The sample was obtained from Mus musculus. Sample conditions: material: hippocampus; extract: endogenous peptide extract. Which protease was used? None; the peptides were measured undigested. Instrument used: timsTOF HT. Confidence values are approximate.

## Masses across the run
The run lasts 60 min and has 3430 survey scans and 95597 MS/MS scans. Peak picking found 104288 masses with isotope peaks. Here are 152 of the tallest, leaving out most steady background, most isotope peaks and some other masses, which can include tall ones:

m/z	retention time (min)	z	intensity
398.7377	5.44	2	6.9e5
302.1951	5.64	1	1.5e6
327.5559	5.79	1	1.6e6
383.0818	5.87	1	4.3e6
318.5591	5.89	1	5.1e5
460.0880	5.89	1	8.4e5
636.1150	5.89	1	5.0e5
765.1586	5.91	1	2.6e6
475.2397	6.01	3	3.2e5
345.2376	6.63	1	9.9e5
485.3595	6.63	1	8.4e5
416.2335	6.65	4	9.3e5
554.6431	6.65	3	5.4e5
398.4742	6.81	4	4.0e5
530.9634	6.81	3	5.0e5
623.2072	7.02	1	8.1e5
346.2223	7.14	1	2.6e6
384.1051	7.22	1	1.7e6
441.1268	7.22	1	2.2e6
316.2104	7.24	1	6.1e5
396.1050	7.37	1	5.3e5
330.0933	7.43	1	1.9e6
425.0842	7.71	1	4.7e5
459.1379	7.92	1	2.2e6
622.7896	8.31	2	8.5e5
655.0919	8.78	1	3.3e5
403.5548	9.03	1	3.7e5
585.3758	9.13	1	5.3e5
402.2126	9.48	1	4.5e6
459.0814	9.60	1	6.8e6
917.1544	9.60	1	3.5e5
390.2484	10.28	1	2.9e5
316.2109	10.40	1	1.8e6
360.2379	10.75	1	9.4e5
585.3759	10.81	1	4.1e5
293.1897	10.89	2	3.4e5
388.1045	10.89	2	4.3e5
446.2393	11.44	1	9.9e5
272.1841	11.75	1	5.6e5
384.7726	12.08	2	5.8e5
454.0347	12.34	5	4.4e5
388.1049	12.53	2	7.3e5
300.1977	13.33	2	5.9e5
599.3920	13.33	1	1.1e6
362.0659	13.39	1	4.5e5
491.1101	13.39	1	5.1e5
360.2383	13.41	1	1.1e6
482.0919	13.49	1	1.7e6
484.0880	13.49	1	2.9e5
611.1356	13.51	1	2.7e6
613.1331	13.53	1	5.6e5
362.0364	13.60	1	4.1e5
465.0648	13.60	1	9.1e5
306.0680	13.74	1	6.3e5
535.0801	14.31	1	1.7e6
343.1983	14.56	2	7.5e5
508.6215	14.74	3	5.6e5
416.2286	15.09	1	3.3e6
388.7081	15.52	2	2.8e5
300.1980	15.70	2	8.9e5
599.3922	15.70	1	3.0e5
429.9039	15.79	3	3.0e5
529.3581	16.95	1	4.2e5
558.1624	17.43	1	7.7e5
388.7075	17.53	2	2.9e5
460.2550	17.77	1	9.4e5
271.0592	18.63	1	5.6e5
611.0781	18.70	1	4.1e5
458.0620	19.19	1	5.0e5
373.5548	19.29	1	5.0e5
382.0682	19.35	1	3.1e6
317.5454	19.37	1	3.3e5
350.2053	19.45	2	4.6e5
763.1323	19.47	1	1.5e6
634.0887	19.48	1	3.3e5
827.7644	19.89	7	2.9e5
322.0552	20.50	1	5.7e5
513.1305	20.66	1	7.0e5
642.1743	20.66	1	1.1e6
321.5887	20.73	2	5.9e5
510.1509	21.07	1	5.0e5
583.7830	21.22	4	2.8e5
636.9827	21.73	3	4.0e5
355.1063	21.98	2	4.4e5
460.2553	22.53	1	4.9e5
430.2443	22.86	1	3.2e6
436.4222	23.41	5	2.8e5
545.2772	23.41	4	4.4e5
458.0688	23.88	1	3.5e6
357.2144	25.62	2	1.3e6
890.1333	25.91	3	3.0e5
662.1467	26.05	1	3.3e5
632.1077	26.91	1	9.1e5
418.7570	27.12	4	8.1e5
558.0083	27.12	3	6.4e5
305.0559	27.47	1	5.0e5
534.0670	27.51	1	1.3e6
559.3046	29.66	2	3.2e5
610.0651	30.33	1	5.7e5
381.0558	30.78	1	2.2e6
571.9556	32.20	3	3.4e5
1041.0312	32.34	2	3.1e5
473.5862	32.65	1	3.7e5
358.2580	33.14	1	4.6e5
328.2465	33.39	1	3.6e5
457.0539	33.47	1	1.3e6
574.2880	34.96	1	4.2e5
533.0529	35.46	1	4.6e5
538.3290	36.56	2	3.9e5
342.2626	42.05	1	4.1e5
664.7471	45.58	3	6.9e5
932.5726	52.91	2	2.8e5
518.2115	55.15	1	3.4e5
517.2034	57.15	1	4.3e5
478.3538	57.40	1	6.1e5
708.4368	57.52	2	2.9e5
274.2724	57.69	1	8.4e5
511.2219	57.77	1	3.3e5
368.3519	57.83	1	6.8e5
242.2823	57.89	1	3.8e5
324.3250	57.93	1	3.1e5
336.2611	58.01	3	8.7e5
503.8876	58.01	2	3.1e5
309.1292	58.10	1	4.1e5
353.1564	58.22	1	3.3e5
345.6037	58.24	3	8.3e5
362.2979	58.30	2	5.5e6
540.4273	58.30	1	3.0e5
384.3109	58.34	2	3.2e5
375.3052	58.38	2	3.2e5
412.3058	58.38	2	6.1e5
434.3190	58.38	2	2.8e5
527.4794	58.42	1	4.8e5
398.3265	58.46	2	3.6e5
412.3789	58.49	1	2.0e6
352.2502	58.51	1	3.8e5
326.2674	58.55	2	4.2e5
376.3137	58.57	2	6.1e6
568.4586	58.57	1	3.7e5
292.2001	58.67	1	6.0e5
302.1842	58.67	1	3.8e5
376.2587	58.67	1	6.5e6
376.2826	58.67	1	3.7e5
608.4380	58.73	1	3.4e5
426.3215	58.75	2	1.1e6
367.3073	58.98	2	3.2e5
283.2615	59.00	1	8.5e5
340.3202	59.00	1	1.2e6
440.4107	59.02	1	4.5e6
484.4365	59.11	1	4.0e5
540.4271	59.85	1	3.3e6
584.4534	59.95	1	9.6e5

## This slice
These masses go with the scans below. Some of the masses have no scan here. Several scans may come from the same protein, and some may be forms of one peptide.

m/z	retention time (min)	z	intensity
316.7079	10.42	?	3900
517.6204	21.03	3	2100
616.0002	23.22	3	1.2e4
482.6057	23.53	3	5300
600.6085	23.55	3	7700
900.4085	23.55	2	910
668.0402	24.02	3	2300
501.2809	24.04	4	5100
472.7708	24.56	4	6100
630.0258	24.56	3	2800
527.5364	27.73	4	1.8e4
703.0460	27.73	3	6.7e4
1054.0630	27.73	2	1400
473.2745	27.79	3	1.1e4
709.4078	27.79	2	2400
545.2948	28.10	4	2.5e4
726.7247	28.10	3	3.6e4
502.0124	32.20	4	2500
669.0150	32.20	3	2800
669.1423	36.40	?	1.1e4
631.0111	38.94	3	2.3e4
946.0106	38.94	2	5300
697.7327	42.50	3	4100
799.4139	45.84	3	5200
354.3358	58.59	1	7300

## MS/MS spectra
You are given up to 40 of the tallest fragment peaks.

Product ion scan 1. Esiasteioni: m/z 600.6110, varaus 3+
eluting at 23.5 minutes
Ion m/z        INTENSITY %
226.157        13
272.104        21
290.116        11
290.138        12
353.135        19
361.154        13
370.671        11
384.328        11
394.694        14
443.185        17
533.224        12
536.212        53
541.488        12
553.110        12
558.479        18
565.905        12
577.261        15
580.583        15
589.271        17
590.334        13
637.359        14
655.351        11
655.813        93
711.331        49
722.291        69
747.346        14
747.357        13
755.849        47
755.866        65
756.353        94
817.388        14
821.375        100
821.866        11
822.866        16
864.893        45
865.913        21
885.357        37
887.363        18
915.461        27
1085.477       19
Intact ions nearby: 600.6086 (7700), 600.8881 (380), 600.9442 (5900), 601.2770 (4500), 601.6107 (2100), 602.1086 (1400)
Putative IDs:
#1 ASMAEPKTVYWDRDM	confident
Fragment matches: int. PK 226.157, b3-H2O 272.104, b3 290.116, y5-NH3^2 353.135, b4 361.154, y6^2 443.185, y4 536.212, y10^2 655.813, y11-H2O^2 711.331, y5 722.291, y12-NH3^2 747.346, y12^2 755.849, y13^2 821.375, y14^2 864.893, y6 885.357, b9 915.461, y8 1085.477

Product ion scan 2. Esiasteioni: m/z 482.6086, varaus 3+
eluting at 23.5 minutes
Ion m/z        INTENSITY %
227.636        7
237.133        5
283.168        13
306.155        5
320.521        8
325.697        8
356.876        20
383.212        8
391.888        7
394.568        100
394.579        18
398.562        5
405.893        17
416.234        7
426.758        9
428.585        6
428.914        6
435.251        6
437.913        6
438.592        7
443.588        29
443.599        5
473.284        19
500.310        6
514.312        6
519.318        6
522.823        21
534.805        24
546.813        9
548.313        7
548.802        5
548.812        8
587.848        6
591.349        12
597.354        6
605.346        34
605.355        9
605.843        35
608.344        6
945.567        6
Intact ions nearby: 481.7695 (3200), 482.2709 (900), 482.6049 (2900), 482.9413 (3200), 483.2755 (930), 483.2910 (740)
Putative IDs:
#1 HVSINKRNFLFA	fairly confident
Fragment matches: b2 237.133, b3-H2O 306.155, b9^2 548.802, b10^2 605.346, b10^2 13C 605.843

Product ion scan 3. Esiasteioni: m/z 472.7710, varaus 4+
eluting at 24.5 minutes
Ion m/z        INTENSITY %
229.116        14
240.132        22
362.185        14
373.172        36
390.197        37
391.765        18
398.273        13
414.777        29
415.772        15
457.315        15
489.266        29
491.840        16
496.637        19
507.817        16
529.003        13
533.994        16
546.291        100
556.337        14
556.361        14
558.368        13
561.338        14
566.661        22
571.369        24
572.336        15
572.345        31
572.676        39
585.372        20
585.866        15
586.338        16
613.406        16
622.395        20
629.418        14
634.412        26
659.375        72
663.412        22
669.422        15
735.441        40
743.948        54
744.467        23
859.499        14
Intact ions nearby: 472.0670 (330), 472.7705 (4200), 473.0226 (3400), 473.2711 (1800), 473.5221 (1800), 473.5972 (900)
Putative IDs:
#1 (ac)-MDLSGVKKKSLLGVKEN	confident
Fragment matches: int. DL 229.116, y3-NH3 373.172, y3 390.197, int. LGVK 398.273, int. KKSL 457.315, y4 489.266, y15^3 533.994, y5 546.291, y16^3 572.336, y11^2 622.395, y6 659.375, y12-NH3^2 663.412, y14-NH3^2 735.441, y14^2 743.948, y8 859.499

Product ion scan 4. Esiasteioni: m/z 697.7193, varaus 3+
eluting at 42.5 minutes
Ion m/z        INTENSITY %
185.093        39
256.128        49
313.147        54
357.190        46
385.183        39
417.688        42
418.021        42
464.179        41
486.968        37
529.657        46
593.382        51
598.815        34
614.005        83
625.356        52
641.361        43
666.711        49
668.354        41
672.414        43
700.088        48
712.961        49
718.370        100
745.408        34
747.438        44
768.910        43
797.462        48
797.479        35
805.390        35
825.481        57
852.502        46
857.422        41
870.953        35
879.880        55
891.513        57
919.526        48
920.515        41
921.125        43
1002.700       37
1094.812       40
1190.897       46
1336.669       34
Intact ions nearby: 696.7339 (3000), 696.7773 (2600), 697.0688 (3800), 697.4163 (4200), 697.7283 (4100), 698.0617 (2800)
Putative IDs:
#1 (ac)-AAAGGGAAAAAGRAYSFKVVLLG	tentative
Fragment matches: b2 185.093, b3 256.128, b4 313.147, y16^2 797.462

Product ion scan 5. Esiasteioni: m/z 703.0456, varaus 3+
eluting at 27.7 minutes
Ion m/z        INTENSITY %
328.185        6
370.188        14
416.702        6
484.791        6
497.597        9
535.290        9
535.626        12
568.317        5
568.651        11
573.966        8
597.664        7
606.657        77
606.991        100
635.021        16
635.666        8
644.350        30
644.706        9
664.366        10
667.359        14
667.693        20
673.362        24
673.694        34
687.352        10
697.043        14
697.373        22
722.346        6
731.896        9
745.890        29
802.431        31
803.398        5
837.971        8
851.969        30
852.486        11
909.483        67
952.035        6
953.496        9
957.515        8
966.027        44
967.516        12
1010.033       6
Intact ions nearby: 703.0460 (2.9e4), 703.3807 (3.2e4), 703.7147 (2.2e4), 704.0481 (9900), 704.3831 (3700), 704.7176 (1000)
Putative IDs:
#1 SSFKGNTQIYKHVIVDLSA	fairly confident
Fragment matches: int. IVD 328.185, b8-H2O^2 416.702, b12-H2O^2 687.352, precursor-H2O^3 697.043, precursor-NH3^3 697.373, b7 722.346, b13^2 745.890, b14^2 802.431, b15^2 851.969, b16^2 909.483, b17-NH3^2 957.515, b17^2 966.027

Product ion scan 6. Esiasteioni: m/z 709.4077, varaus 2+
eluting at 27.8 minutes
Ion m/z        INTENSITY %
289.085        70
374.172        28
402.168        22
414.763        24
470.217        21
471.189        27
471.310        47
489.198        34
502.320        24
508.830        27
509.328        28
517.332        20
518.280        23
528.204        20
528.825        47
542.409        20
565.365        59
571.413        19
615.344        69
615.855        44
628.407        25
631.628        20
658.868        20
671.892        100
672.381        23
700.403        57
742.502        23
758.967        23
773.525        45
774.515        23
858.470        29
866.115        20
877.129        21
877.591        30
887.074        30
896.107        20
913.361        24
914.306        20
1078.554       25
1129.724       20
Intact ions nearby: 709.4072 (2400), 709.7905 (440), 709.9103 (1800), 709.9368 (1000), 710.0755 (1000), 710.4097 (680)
Putative IDs:
#1 (ac)-MDLSGVKKKSLLG	confident
Fragment matches: b2 289.085, a3 374.172, b3 402.168, b4-H2O 471.189, b4 489.198, y10^2 508.830, y10^2 13C 509.328, y5 517.332, b5-H2O 528.204, y11^2 565.365, b11^2 615.344, y6-NH3 628.407, b12^2 671.892, precursor-H2O^2 700.403, y7 773.525, y11 1129.724

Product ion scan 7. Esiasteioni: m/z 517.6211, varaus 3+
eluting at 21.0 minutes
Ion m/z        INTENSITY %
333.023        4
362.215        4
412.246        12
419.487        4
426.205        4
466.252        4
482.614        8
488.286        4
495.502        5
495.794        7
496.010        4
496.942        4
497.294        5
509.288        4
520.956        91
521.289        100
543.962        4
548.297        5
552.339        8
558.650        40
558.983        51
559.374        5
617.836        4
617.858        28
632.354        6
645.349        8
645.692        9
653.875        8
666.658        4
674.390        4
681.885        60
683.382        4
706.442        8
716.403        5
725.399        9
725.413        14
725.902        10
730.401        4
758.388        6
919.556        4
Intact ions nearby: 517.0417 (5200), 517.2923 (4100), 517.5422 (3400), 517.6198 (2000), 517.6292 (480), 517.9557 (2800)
Putative IDs:
#1 TSGAMLANVFQRKK	confident
Fragment matches: y8^2 495.794, y9^2 552.339, y4 559.374, y10^2 617.858, y12^2 681.885, y5 706.442, y13-H2O^2 716.403, y13^2 725.399, y13^2 13C 725.902, y7 919.556

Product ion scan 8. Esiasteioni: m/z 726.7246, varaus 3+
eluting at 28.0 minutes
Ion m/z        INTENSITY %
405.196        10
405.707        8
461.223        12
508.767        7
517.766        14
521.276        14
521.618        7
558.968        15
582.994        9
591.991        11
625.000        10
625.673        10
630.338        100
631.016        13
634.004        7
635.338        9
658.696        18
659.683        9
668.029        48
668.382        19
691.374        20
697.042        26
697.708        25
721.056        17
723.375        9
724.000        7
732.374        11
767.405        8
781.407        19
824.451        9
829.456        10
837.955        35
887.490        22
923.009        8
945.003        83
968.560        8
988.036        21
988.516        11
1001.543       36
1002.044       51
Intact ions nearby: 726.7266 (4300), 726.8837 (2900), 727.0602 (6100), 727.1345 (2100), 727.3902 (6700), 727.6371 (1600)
Against scan 5, this peptide measures about 71.04 Da heavier. Shifted by that mass, divided by the ion's charge: scan 5's b13^2 to 781.407 (b14^2 here), b14^2 to 837.955 (b15^2 here), b15^2 to 887.490 (b16^2 here), b16^2 to 945.003 (b17^2 here), b17^2 to 1001.543 (b18^2 here).
Putative IDs:
#1 ASSFKGNTQIYKHVIVDLSA	fairly confident
Fragment matches: y4 405.196, b9^2 461.223, b10-H2O^2 508.767, b10^2 517.766, b5 521.276, precursor-NH3^3 721.056, b13-NH3^2 723.375, b14^2 781.407, y15^2 829.456, b15^2 837.955, b16^2 887.490, b17^2 945.003, b18^2 1001.543, y18-NH3^2 1002.044

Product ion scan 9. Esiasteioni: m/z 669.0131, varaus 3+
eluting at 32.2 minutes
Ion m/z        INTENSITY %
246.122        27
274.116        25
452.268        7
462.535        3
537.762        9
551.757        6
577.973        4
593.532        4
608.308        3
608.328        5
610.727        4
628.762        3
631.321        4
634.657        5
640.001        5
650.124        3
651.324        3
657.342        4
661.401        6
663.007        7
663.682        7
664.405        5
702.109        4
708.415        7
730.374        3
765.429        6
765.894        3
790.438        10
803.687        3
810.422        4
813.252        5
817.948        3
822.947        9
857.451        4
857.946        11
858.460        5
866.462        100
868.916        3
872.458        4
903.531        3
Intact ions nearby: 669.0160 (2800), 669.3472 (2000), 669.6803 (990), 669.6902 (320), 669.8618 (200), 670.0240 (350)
Putative IDs:
#1 SWSDNWRGIIESKRASL	fairly confident
Fragment matches: a2 246.122, b2 274.116, y8^2 452.268, b9^2 551.757, y15^3 577.973, b10^2 608.308, y16^3 640.001, y6 661.401, precursor-H2O^3 663.007, y12^2 708.415, y13^2 765.429, y7 790.438, y14^2 822.947, y15-H2O^2 857.451, y15-NH3^2 857.946, y15^2 866.462, y8 903.531

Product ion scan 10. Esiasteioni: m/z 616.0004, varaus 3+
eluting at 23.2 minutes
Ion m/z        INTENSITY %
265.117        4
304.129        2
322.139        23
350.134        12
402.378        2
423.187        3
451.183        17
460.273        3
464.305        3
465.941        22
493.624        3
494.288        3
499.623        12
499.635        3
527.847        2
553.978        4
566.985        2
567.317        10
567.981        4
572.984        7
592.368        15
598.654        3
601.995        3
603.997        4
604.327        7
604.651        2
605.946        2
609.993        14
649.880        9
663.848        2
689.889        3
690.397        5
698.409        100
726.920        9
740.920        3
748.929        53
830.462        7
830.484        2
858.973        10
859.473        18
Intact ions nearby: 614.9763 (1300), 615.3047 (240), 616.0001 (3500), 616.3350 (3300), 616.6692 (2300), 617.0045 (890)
Putative IDs:
#1 (ac)-SGYTPDEKLRLQQLR	confident
Fragment matches: int. YT 265.117, a3 322.139, b3 350.134, a4 423.187, b4 451.183, y12^3 499.623, y8^2 527.847, y13^3 553.978, y14^3 572.984, y9^2 592.368, precursor-H2O^3 609.993, y10^2 649.880, y11-NH3^2 689.889, y11-NH3^2 13C 690.397, y11^2 698.409, y12^2 748.929, y13^2 830.462, y14^2 858.973, y14^2 13C 859.473

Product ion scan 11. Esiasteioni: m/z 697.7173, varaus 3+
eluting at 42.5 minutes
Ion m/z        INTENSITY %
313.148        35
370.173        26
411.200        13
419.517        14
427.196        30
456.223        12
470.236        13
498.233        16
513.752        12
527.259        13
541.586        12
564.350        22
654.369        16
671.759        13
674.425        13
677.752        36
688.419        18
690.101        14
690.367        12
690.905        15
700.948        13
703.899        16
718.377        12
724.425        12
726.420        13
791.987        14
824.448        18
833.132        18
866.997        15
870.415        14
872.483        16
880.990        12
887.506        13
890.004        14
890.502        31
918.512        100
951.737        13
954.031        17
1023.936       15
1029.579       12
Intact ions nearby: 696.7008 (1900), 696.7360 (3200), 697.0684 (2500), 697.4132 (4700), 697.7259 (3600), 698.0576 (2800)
Putative IDs:
#1 (ac)-AAAGGGAAAAAGRAYSFKVVLLG	fairly confident
Fragment matches: b4 313.148, b5 370.173, b6 427.196, a7 470.236, b7 498.233, y13^2 690.905, y14^2 726.420, y19-H2O^2 880.990, y19^2 890.004, y20^2 918.512, y21^2 954.031

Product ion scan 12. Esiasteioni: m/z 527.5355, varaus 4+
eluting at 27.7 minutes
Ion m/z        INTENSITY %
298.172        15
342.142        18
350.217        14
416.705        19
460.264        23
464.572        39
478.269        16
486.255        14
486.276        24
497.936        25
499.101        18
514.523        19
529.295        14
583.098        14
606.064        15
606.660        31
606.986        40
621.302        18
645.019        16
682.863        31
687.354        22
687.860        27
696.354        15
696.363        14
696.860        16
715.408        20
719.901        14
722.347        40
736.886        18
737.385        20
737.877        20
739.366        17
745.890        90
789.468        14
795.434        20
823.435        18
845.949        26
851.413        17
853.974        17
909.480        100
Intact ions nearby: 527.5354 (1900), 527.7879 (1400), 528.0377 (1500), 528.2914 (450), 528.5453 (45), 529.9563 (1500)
Same neutral mass as scan 5, in a different charge state and at about the same time. Shared peaks include scan 5's b7, b13^2 and b16^2.
Putative IDs:
#1 SSFKGNTQIYKHVIVDLSA	fairly confident
Fragment matches: int. HVI 350.217, b8-H2O^2 416.705, b12^3 464.572, y5-H2O 486.255, b16^3 606.660, b6 621.302, y17^3 645.019, b12-H2O^2 687.354, b12-H2O^2 13C 687.860, b12^2 696.354, b12^2 13C 696.860, b7 722.347, b13-H2O^2 736.886, b13-NH3^2 737.385, b13^2 745.890, b16^2 909.480

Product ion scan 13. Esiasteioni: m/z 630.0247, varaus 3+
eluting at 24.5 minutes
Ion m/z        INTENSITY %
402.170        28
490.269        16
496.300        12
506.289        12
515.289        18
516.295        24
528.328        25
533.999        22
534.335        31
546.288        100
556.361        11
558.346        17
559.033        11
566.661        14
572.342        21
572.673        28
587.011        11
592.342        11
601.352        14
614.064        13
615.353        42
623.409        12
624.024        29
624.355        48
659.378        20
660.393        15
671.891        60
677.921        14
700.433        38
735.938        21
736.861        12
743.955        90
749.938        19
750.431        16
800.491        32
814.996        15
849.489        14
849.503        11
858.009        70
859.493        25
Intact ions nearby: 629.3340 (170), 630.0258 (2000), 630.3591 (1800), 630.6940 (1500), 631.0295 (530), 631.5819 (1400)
The same neutral mass as scan 3, at another charge and at about the same time. Recurring here: that scan's y5, y6, y8, y14^2, y15^3 and y16^3.
Putative IDs:
#1 (ac)-MDLSGVKKKSLLGVKEN	confident
Fragment matches: b3 402.170, y14^3 496.300, b9-H2O^2 506.289, b9^2 515.289, y15^3 533.999, y15^3 13C 534.335, y5 546.288, y10^2 558.346, y16^3 572.342, y16^3 13C 572.673, b11^2 615.353, precursor-H2O^3 624.024, precursor-NH3^3 624.355, y6 659.378, b12^2 671.891, y13^2 700.433, y14^2 743.955, b14^2 749.938, y15^2 800.491, y16-NH3^2 849.489, y16^2 858.009, y8 859.493

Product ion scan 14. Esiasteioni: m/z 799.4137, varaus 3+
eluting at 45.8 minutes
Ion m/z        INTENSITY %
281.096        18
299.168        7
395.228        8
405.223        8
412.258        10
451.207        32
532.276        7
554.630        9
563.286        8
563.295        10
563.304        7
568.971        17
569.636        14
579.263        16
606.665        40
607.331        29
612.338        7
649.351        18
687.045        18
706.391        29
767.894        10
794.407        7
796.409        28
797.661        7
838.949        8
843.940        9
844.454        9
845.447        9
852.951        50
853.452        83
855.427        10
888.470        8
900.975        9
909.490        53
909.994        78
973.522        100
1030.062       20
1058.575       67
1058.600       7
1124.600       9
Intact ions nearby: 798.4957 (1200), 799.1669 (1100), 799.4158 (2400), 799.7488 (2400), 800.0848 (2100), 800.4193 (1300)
Putative IDs:
#1 AVPHPNVKPMAYANTLLQLGMM	fairly confident
Fragment matches: y2 281.096, b4 405.223, int. LQLG 412.258, y4 451.207, b11-NH3^2 563.295, y5 579.263, b15^2 796.409, b16-H2O^2 843.940, b16^2 852.951, b16^2 13C 853.452, y8-H2O 888.470, b17-NH3^2 900.975, b17^2 909.490, b17^2 13C 909.994, b18^2 973.522, b19^2 1030.062, b20^2 1058.575, b11-H2O 1124.600

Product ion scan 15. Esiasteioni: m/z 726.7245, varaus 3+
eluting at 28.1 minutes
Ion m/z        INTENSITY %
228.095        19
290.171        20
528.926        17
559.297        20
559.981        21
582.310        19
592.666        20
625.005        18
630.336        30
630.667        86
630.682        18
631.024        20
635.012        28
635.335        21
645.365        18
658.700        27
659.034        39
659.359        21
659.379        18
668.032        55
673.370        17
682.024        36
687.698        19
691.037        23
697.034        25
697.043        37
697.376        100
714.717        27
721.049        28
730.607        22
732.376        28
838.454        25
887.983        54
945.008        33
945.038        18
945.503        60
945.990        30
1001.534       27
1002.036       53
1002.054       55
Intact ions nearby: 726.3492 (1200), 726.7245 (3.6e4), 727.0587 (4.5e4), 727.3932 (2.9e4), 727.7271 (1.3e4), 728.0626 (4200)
Putative IDs:
#1 ASSFKGNTQIYKHVIVDLSA	tentative
Fragment matches: b3-H2O 228.095, y3 290.171, precursor-NH3^3 721.049, b17^2 945.008, b17^2 13C 945.503, b18^2 1001.534, y18-NH3^2 1002.036

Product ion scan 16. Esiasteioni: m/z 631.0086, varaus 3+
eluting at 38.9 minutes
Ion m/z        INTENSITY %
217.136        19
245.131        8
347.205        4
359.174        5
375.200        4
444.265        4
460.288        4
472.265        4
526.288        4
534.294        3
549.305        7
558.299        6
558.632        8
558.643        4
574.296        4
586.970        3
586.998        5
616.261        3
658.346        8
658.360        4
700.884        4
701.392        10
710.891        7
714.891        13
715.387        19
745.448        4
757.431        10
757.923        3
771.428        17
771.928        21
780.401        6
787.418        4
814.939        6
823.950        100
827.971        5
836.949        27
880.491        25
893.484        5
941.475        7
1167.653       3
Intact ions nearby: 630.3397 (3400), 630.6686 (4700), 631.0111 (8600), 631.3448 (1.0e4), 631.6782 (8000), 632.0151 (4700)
Putative IDs:
#1 MIGGLFIYNHKGEVLIS	confident
Fragment matches: a2 217.136, b2 245.131, b4 359.174, int. GGLF 375.200, a5 444.265, b5 472.265, y12-H2O^2 701.392, y7 745.448, y13-H2O^2 757.923, b14^2 780.401, y15-H2O^2 814.939, y15^2 823.950, b15^2 836.949, y16^2 880.491, b16^2 893.484

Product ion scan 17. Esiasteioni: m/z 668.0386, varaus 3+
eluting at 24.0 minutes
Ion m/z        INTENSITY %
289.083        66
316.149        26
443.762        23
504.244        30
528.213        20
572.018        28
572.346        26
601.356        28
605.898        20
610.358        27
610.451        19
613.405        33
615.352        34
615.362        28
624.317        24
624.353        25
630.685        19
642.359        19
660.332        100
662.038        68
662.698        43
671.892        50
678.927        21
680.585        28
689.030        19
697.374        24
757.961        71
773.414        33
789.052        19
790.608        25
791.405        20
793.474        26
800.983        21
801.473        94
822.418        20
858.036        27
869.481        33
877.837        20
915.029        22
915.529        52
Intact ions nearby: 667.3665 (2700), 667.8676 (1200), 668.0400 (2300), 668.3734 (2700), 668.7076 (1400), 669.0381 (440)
Against scan 3, the neutral mass is about 114.04 Da heavier. Moved by the same mass, divided by the ion's charge: that scan's y3 to 504.244 (y4 here), y5 to 660.332 (y6 here), y6 to 773.414 (y7 here), y14^2 to 800.983 (y15^2 here), y16^3 to 610.358 (y17^3 here).
Putative IDs:
#1 (ac)-MDLSGVKKKSLLGVKENN	fairly confident
Fragment matches: b2 289.083, int. DLS 316.149, y8^2 443.762, y4 504.244, b5-H2O 528.213, y17^3 610.358, b11^2 615.352, y11^2 615.362, y6 660.332, precursor-H2O^3 662.038, b12^2 671.892, y7 773.414, y15^2 800.983, y8-NH3 869.481, y17^2 915.029

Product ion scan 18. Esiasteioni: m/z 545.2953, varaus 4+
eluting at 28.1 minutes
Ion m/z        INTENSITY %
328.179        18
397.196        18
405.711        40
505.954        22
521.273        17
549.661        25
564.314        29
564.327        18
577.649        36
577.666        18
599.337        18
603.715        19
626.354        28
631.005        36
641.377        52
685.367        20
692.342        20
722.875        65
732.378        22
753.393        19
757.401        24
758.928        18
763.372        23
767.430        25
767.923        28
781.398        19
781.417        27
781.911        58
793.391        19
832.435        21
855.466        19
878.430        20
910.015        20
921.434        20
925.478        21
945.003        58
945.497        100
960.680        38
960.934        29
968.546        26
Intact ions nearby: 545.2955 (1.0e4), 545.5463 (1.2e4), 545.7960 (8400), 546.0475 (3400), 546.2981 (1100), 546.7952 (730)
The same neutral mass as scan 8, at another charge and at about the same time. Shared peaks include scan 8's b5, b14^2 and b17^2.
Putative IDs:
#1 ASSFKGNTQIYKHVIVDLSA	fairly confident
Fragment matches: b8^2 397.196, b5 521.273, y10-NH3^2 564.314, y6-H2O 599.337, b7 692.342, b13-H2O^2 722.875, b14^2 781.417, b8 793.391, b9 921.434, b17^2 945.003, b17^2 13C 945.497

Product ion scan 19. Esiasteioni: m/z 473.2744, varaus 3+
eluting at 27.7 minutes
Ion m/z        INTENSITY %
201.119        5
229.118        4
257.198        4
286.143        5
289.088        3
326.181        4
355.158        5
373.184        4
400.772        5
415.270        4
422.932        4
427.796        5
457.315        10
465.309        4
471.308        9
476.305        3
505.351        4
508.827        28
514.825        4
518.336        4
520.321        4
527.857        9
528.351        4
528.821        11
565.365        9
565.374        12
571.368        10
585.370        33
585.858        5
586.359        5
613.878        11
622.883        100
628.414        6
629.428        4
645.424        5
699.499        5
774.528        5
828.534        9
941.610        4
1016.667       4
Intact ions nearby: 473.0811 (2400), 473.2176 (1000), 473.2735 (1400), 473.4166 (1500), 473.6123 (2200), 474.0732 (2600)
Same neutral mass as scan 6, in a different charge state and at about the same time. The peaks in common include scan 6's b2, y10^2 and y11^2.
Putative IDs:
#1 (ac)-MDLSGVKKKSLLG	fairly confident
Fragment matches: int. DL 229.118, int. KK 257.198, b2 289.088, y8-H2O^2 427.796, int. KKSL 457.315, y9^2 465.309, y10^2 508.827, y11^2 565.365, y12-H2O^2 613.878, y12^2 622.883, y6-NH3 628.414, y6 645.424

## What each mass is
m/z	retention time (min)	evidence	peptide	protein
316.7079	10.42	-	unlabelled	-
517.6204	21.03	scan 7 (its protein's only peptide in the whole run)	TSGAMLANVFQRKK	Relch (rests on one peptide)
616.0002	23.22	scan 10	(ac)-SGYTPDEKLRLQQLR	Ndufb6
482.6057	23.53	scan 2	HVSINKRNFLFA	Lgi1
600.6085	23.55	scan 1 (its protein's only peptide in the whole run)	ASMAEPKTVYWDRDM	B2m (rests on one peptide)
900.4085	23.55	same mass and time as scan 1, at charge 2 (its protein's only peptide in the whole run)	ASMAEPKTVYWDRDM	B2m (rests on one peptide)
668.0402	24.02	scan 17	(ac)-MDLSGVKKKSLLGVKENN	Rnps1
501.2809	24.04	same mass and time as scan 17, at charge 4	(ac)-MDLSGVKKKSLLGVKENN	Rnps1
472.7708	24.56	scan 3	(ac)-MDLSGVKKKSLLGVKEN	Rnps1
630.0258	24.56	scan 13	(ac)-MDLSGVKKKSLLGVKEN	Rnps1
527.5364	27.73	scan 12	SSFKGNTQIYKHVIVDLSA	Lgi1
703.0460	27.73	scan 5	SSFKGNTQIYKHVIVDLSA	Lgi1
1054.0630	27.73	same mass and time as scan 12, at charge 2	SSFKGNTQIYKHVIVDLSA	Lgi1
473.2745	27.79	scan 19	(ac)-MDLSGVKKKSLLG	Rnps1
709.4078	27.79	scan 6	(ac)-MDLSGVKKKSLLG	Rnps1
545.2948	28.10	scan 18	ASSFKGNTQIYKHVIVDLSA	Lgi1
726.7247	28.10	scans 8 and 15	ASSFKGNTQIYKHVIVDLSA	Lgi1
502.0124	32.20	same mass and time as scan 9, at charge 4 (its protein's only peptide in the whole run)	SWSDNWRGIIESKRASL	Nt5c (rests on one peptide)
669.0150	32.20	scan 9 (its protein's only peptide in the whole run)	SWSDNWRGIIESKRASL	Nt5c (rests on one peptide)
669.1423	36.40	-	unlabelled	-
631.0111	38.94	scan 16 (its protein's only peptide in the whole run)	MIGGLFIYNHKGEVLIS	Ap2m1 (rests on one peptide)
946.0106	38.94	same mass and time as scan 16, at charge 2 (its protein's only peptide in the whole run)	MIGGLFIYNHKGEVLIS	Ap2m1 (rests on one peptide)
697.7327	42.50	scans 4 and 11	(ac)-AAAGGGAAAAAGRAYSFKVVLLG	Rab21
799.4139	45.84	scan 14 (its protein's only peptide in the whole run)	AVPHPNVKPMAYANTLLQLGMM	Ppp5c (rests on one peptide)
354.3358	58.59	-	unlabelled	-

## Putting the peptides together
- Scans 2, 5, 8, 12 and 18: 3 peptides of Leucine-rich glioma-inactivated protein 1 (Lgi1, Q9JIA1). These scans cover residues 527-557 of its 557 residues. Scan 15 may belong here too.
- Scans 3, 6, 13, 17 and 19: 3 peptides of RNA-binding protein with serine-rich domain 1 (Rnps1, Q99M28). These scans cover residues 1-18 of its 305 residues.